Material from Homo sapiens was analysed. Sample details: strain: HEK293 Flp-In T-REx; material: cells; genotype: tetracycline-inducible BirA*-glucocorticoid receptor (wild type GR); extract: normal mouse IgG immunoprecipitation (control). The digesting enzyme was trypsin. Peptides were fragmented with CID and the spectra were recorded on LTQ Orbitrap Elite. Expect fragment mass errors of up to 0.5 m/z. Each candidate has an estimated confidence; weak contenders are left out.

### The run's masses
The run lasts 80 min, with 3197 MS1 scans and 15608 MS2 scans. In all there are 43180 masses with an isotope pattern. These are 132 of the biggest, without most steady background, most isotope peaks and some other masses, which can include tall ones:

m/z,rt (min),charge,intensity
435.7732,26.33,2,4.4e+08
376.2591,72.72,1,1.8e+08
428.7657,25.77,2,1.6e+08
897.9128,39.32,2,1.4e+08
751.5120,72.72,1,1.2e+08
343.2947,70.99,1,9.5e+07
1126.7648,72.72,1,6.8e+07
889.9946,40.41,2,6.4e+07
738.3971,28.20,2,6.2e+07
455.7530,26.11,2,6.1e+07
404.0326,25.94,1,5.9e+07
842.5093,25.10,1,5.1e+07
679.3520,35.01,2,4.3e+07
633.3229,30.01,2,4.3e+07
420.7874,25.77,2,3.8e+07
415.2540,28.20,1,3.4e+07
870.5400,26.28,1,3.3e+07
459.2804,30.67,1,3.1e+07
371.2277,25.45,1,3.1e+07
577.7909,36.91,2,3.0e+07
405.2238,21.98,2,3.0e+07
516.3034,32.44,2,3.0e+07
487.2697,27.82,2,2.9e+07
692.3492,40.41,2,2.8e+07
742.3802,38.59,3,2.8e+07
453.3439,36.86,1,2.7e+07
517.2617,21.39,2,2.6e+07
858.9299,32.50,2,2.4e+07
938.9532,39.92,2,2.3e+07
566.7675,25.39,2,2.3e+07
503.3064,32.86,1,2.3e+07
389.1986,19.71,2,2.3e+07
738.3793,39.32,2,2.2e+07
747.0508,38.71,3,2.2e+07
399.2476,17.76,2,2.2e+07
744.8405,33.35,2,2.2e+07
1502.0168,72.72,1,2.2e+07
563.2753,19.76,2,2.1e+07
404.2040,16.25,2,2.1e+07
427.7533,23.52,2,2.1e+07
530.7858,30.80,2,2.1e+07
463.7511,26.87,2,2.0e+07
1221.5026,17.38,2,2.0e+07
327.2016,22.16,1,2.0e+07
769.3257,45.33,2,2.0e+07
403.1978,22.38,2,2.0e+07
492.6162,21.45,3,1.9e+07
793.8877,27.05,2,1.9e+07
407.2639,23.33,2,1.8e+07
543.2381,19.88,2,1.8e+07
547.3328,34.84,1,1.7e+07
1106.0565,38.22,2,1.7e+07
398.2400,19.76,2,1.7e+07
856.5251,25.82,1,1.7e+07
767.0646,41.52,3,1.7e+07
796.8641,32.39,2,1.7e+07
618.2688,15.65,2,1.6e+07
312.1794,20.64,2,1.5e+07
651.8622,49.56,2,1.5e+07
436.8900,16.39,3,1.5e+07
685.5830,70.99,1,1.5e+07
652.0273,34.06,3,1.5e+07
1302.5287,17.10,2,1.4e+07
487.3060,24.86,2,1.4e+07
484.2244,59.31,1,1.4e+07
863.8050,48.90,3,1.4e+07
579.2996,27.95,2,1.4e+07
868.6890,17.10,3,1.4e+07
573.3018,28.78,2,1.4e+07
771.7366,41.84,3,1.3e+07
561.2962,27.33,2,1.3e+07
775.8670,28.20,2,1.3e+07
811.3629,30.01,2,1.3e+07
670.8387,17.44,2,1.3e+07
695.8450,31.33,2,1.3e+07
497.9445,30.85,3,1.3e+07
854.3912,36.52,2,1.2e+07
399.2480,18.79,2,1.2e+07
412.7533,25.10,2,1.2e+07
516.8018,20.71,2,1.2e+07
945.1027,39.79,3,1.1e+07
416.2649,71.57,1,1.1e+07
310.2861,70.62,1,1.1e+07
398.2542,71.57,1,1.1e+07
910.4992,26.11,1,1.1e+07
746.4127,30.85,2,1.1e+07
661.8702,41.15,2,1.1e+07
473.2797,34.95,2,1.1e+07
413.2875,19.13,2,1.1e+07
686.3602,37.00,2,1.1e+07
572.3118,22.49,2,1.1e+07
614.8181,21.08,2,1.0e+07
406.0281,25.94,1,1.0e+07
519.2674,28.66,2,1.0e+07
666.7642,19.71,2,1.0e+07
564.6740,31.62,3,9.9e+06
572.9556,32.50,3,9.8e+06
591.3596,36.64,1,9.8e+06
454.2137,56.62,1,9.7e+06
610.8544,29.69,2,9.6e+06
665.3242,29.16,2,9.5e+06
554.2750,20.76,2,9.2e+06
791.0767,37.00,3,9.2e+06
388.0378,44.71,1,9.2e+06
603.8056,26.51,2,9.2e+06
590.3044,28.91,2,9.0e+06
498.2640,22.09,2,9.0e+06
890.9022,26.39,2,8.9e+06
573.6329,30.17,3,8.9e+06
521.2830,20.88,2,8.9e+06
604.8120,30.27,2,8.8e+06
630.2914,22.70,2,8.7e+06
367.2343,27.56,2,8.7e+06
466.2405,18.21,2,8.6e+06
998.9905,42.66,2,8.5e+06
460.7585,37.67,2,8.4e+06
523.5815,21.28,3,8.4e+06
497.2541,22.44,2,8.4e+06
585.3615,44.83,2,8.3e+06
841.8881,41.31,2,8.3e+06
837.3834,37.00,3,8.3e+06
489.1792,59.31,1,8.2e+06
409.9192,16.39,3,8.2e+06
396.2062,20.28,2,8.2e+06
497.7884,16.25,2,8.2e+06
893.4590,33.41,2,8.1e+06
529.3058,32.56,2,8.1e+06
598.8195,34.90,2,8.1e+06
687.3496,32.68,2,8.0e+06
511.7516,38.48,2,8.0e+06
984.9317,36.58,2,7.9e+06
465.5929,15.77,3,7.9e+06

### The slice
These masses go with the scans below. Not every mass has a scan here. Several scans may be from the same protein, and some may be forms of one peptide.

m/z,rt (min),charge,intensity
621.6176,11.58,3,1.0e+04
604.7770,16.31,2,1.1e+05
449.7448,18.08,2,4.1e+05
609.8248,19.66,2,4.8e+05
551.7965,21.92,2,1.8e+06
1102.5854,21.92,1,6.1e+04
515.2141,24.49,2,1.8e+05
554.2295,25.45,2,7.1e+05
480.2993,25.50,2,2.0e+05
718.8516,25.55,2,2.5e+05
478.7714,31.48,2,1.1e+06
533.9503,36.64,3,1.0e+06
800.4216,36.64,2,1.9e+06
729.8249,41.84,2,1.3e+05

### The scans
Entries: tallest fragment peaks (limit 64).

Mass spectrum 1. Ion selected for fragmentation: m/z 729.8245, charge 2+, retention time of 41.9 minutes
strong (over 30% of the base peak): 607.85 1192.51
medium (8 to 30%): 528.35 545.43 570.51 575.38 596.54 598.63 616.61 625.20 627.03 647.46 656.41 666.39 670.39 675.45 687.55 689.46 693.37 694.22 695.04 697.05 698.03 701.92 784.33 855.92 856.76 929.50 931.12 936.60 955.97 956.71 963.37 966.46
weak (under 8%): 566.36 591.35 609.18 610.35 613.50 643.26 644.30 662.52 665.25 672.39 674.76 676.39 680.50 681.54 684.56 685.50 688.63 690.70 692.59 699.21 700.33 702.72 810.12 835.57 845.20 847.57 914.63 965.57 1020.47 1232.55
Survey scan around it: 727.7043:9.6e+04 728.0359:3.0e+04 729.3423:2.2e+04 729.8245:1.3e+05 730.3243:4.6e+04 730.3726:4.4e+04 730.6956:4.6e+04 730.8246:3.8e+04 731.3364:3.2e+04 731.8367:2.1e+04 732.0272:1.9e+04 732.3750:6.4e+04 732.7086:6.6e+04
Sequence: IIPGFM(+15.99)C(+57.02)QGGDFT 0.90
Labelled peaks: y7 (784.33), y8 (931.12), y11 (1232.55), b5 (528.35), b6 (675.45), b7 (835.57), b8 (963.37), b9 (1020.47), b11 (1192.51), b6 isotope (676.39)

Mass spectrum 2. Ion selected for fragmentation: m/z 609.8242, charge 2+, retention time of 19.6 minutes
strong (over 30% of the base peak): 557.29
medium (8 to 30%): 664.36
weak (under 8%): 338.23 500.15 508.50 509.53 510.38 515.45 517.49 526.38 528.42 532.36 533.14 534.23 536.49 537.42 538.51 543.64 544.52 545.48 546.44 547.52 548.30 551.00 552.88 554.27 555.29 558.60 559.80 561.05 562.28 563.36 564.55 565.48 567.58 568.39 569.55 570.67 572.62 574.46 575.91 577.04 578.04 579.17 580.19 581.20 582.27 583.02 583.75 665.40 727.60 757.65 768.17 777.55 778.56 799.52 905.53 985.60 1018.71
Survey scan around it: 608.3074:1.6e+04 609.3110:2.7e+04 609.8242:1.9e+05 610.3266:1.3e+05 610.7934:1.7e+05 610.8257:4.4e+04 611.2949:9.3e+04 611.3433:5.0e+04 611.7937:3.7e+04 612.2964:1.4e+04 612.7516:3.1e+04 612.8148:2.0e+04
Sequence: not identified

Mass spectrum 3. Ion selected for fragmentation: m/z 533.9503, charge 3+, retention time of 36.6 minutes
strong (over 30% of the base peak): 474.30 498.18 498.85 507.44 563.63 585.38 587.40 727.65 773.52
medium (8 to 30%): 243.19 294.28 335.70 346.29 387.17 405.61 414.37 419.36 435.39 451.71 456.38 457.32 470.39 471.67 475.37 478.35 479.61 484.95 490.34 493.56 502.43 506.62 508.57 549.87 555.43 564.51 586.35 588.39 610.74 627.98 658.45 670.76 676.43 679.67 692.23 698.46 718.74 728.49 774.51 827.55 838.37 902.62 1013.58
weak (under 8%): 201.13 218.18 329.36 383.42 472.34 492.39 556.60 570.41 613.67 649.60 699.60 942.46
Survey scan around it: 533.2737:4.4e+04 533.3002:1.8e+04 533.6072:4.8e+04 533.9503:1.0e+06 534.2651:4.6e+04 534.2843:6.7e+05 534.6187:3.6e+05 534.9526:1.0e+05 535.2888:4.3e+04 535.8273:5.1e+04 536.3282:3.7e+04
Sequence: NKLNDLEDALQQAK 0.99
Labelled peaks: y2 (218.18), y3 (346.29), y4 (474.30), y5 (587.40), y5++ (294.28), y6 (658.45), y7 (773.52), y7++ (387.17), y8 (902.62), y8++ (451.71), y12++ (679.67), b2 (243.19), b4 (470.39), b5 (585.38), b6 (698.46), b7 (827.55), b7++ (414.37), b8 (942.46), b9 (1013.58), b9++ (507.44), b10++ (563.63), b11++ (627.98), b12++ (692.23), b13++ (727.65), y2-NH3 (201.13), y4-H2O (456.38), y4-NH3 (457.32), y5-NH3 (570.41), y4 isotope (475.37), b5 isotope (586.35), y5 isotope (588.39), b6 isotope (699.60), y7 isotope (774.51)

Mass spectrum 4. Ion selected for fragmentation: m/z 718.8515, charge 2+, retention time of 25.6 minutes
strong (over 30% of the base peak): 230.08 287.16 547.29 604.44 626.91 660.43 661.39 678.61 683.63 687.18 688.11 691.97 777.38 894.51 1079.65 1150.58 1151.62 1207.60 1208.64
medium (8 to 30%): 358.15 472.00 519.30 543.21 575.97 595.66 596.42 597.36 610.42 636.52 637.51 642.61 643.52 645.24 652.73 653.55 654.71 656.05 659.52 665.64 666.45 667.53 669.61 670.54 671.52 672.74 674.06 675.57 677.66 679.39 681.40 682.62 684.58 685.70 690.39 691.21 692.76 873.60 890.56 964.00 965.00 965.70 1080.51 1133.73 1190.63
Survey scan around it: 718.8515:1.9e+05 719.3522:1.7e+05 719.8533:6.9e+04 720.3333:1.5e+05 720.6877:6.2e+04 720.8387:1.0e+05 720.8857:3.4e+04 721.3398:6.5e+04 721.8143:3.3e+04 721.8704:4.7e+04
Sequence: HVGPGVLSM(+15.99)ANAGPN 0.99
Labelled peaks: y2 (230.08), y3 (287.16), y4 (358.15), y6 (543.21), y7 (690.39), y8 (777.38), y9 (890.56), b6 (547.29), b7 (660.43), b9 (894.51), b11 (1079.65), b12 (1150.58), b12++ (575.97), b13 (1207.60), b13++ (604.44), b13-NH3 (1190.63), a6 (519.30), b7 isotope (661.39), b11 isotope (1080.51), b12 isotope (1151.62), b13 isotope (1208.64)

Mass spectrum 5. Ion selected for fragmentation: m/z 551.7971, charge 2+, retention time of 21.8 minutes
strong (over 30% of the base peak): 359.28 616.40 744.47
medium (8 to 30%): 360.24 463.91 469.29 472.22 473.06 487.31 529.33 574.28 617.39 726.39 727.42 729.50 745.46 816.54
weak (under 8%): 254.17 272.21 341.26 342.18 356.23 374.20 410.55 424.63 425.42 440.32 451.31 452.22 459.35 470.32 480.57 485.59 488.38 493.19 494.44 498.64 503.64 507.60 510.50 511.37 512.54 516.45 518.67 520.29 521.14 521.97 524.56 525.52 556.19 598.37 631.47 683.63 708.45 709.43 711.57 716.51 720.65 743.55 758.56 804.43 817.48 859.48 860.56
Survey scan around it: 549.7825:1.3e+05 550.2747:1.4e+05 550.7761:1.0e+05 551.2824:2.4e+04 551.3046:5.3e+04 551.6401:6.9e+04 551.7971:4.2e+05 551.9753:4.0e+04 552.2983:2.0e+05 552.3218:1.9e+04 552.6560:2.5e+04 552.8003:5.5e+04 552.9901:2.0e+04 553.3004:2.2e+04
Sequence: DDKKELGAAR 0.98
Labelled peaks: y4 (374.20), y6 (616.40), y7 (744.47), b3 (359.28), b6 (729.50), y7-H2O (726.39), b3-H2O (341.26), b4-H2O (469.29), a4 (459.35), b4 or y5 (487.31), b3 isotope (360.24), y6 isotope (617.39), y7 isotope (745.46)

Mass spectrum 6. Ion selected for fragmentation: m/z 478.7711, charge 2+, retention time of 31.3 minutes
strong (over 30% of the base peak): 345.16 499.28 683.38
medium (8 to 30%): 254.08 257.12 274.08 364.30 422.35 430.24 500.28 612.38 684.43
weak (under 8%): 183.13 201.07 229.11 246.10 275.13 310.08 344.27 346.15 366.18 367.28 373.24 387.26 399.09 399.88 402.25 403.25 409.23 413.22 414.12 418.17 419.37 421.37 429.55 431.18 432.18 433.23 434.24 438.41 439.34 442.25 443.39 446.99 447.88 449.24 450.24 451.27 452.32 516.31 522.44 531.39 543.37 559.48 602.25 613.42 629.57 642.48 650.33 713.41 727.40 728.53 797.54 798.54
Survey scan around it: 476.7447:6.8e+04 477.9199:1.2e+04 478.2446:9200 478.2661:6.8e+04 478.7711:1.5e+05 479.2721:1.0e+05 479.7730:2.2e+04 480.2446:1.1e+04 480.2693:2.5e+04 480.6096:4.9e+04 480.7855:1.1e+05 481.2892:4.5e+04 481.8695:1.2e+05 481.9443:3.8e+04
Sequence: no peptide assigned

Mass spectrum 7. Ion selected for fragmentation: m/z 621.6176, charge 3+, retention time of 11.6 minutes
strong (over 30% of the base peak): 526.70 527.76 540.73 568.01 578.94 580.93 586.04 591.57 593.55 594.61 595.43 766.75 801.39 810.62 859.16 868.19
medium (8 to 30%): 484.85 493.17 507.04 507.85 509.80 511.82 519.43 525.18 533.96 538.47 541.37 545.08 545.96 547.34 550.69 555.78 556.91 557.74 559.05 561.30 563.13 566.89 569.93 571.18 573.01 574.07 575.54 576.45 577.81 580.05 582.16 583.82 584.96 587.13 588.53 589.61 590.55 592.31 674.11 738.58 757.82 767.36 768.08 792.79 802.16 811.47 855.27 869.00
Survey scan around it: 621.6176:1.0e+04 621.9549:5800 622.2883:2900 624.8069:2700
Sequence: GADSGEEKEEGINREDK 0.99
Labelled peaks: y4 (547.34), y11++ (674.11), y12++ (738.58), y13++ (766.75), y14++ (810.62), y14+++ (540.73), y15++ (868.19), b15++ (801.39), b16++ (859.16)

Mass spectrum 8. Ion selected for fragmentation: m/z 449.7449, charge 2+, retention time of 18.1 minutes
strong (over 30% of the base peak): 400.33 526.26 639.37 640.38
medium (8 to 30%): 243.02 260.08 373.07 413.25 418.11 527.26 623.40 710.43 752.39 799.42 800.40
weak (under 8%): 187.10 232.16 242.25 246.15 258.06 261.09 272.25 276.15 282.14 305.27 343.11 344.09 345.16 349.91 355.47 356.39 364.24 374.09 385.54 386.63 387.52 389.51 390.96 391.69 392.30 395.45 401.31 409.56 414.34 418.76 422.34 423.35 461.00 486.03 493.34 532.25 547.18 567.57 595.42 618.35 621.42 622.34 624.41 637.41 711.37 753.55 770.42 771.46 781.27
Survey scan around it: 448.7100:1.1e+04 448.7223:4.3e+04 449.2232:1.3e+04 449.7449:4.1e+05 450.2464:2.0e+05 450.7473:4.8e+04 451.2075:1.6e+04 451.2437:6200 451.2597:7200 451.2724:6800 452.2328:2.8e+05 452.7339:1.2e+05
Sequence: LC(+57.02)VLHEK 0.60
Labelled peaks: y2 (276.15), y3 (413.25), y4 (526.26), b3 (373.07), b5 (623.40), b6 (752.39), a2 (246.15), a3 (345.16), b3 isotope (374.09), y3 isotope (414.34), y4 isotope (527.26), b5 isotope (624.41), b6 isotope (753.55)

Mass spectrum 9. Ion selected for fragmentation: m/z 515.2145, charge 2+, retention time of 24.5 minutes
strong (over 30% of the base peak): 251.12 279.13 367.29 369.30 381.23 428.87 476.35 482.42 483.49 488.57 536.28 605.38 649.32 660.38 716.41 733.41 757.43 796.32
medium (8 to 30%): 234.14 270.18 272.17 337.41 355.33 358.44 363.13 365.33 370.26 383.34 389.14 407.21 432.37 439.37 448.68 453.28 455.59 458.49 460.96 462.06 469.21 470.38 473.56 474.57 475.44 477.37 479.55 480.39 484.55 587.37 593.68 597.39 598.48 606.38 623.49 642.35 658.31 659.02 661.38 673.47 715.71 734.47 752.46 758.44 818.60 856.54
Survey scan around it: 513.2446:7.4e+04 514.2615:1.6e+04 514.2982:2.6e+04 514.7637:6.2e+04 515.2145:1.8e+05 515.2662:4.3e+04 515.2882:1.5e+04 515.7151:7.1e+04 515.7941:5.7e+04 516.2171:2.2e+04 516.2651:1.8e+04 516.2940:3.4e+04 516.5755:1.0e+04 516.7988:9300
Sequence: DYQELM(+15.99)NT 0.98
Labelled peaks: y2 (234.14), y3 (381.23), b2 (279.13), b3 (407.21), b4 (536.28), b5 (649.32), b6 (796.32), y3-H2O (363.13), b3-H2O (389.14), a2 (251.12)

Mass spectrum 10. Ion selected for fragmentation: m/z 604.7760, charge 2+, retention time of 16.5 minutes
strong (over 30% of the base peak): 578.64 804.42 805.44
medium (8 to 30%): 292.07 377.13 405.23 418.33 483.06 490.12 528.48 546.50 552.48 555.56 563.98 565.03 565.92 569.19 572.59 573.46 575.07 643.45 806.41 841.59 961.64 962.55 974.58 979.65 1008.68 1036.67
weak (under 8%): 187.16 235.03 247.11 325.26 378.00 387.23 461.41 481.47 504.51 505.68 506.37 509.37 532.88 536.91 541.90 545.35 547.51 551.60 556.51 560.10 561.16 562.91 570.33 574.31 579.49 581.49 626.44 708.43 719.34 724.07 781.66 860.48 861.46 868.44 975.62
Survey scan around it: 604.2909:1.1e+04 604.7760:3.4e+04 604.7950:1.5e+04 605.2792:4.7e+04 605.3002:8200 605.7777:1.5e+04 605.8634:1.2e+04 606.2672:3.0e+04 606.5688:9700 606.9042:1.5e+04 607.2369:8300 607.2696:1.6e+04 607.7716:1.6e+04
Sequence: unidentified

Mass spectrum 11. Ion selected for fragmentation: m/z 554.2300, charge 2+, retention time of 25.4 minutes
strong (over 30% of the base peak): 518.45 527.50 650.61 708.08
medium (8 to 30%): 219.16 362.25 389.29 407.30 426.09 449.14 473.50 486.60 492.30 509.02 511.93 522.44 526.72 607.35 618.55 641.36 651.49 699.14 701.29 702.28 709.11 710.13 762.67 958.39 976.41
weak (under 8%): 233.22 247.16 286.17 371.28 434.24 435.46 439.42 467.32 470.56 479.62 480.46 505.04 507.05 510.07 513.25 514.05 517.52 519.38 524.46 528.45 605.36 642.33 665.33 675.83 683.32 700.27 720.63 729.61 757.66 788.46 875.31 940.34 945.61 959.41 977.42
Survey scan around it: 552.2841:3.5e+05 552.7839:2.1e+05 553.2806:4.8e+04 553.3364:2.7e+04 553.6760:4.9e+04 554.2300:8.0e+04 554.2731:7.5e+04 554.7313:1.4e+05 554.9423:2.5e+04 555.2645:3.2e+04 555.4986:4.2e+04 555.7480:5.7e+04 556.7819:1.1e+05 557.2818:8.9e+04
Sequence: DSTYSM(+15.99)SSTL 0.80
Labelled peaks: y2 (233.22), y4 (407.30), y6 (641.36), b4 (467.32), b6 (701.29), b7 (788.46), b8 (875.31), b9 (976.41), y4-H2O (389.29), b3-H2O (286.17), b4-H2O (449.14), b6-H2O (683.32), b9-H2O (958.39), y6 isotope (642.33), b6 isotope (702.28), b9-H2O isotope (959.41), b9 isotope (977.42)

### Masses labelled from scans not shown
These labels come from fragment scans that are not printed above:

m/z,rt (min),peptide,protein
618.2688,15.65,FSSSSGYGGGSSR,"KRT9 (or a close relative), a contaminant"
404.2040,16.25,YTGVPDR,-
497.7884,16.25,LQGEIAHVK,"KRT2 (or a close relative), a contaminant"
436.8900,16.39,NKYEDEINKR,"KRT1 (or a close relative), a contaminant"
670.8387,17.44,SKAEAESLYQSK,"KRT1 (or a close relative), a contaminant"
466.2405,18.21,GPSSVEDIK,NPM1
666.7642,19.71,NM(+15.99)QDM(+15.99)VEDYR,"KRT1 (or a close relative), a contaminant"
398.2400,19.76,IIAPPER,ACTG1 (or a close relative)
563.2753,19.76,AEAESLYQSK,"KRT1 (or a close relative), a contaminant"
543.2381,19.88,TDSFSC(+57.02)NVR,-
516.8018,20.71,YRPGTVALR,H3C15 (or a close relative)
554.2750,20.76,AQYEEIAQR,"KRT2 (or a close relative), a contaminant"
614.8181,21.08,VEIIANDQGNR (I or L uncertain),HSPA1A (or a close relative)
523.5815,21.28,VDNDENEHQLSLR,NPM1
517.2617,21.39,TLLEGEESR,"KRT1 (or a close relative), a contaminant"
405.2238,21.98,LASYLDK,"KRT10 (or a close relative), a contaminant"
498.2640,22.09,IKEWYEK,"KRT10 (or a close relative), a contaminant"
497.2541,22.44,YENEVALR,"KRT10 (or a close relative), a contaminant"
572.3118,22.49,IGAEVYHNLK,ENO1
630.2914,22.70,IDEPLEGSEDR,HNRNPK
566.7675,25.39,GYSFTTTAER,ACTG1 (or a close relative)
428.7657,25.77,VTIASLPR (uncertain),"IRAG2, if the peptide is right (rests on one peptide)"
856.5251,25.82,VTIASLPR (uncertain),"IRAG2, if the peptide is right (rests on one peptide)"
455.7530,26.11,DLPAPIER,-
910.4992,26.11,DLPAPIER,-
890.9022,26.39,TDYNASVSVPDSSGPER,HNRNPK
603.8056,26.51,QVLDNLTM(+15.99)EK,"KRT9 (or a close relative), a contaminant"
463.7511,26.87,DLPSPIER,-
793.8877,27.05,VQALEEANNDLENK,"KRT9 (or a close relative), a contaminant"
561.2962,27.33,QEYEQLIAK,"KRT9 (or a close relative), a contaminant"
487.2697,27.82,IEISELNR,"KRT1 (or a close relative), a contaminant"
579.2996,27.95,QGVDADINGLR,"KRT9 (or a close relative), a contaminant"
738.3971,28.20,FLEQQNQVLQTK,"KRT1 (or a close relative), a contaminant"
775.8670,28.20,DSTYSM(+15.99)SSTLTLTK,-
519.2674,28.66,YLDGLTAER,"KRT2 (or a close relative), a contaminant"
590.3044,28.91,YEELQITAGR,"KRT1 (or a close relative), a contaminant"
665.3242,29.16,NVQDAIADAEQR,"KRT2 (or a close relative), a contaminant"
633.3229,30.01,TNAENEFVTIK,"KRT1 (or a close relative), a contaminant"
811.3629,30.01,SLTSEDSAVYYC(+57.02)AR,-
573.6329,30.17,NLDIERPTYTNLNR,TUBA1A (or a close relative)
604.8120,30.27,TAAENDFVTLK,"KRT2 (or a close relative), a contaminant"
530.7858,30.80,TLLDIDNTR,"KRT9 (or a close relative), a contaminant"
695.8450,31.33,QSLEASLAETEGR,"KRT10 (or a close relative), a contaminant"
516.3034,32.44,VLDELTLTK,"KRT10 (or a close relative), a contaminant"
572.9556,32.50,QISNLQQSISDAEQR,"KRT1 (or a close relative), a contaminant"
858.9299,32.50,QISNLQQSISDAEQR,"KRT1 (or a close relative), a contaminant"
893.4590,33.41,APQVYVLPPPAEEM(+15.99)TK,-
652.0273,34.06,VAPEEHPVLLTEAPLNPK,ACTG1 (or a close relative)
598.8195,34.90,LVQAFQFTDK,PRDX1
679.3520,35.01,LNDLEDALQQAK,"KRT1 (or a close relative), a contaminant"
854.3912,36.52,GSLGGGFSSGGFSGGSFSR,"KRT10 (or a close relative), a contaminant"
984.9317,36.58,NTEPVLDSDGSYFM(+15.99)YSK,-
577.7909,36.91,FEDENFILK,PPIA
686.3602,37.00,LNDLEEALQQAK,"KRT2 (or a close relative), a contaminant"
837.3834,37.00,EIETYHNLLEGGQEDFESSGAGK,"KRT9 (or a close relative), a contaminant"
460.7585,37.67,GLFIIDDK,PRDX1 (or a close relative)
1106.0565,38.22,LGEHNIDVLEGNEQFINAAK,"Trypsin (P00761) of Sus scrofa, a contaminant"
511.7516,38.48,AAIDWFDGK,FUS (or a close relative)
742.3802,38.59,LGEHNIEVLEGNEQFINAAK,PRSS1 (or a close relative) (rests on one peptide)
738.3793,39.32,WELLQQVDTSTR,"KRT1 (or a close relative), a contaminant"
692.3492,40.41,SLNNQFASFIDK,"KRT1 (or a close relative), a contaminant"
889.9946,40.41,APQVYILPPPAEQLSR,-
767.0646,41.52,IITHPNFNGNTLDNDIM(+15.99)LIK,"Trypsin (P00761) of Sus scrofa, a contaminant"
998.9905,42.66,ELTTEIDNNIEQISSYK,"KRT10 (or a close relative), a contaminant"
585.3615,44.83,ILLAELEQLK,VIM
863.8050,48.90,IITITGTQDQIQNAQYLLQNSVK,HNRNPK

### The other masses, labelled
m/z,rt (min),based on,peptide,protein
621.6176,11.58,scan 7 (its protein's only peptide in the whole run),GADSGEEKEEGINREDK,PBDC1 (rests on one peptide)
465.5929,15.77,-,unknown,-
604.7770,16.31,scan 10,unknown,-
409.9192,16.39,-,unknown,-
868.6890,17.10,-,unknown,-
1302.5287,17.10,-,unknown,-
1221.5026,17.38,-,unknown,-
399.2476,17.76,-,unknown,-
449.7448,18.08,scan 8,LC(+57.02)VLHEK (uncertain),-
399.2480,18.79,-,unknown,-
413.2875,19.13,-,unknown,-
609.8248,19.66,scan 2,unknown,-
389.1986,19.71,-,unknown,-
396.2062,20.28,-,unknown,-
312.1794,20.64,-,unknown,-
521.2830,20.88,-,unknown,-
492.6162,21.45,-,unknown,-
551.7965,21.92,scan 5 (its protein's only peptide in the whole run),DDKKELGAAR,NCBP3 (rests on one peptide)
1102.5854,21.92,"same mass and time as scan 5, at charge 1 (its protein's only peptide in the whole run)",DDKKELGAAR,NCBP3 (rests on one peptide)
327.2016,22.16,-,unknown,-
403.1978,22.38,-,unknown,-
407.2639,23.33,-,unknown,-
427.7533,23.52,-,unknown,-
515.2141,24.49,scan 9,DYQELM(+15.99)NT,"KRT1 (or a close relative), a contaminant"
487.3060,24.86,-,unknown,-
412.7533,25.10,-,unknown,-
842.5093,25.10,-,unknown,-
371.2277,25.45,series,"probably an ethoxylated polymer, one of a series 44.026 Da apart in neutral mass",-
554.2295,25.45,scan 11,DSTYSM(+15.99)SSTL (uncertain),-
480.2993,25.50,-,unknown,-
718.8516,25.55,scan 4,HVGPGVLSM(+15.99)ANAGPN,PPIF
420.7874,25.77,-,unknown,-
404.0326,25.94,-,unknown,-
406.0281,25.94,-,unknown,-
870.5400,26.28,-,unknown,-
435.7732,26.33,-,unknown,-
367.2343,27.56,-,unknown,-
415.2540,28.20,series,"probably an ethoxylated polymer, one of a series 44.026 Da apart in neutral mass",-
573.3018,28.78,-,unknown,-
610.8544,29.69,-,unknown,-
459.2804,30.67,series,"probably an ethoxylated polymer, one of a series 44.026 Da apart in neutral mass",-
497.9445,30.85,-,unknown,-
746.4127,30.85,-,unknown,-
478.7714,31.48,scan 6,unknown,-
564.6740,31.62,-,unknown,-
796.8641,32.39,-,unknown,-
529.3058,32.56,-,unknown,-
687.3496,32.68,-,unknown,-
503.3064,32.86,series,"probably an ethoxylated polymer, one of a series 44.026 Da apart in neutral mass",-
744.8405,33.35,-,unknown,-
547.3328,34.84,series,"probably an ethoxylated polymer, one of a series 44.026 Da apart in neutral mass",-
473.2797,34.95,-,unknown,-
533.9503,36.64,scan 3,NKLNDLEDALQQAK,"KRT1 (or a close relative), a contaminant"
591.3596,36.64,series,"probably an ethoxylated polymer, one of a series 44.026 Da apart in neutral mass",-
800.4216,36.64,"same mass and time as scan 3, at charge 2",NKLNDLEDALQQAK,"KRT1 (or a close relative), a contaminant"
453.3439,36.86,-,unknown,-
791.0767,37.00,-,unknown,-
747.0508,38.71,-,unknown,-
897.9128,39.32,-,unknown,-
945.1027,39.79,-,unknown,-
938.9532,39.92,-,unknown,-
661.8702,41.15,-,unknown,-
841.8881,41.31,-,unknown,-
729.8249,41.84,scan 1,IIPGFM(+15.99)C(+57.02)QGGDFT,PPIA (or a close relative)
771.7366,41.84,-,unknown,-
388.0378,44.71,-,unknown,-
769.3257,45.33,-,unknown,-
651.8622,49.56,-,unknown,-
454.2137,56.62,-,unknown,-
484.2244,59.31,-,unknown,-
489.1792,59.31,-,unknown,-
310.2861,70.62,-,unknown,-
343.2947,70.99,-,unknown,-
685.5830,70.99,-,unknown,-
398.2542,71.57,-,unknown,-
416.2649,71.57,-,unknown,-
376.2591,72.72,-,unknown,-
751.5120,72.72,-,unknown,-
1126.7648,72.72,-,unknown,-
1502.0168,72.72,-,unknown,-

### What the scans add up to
- Scans 3 and 9: 2 peptides of Keratin, type II cytoskeletal 1 (KRT1, P04264), a common contaminant. These scans cover residues 442-455 and 464-471 of its 644 residues.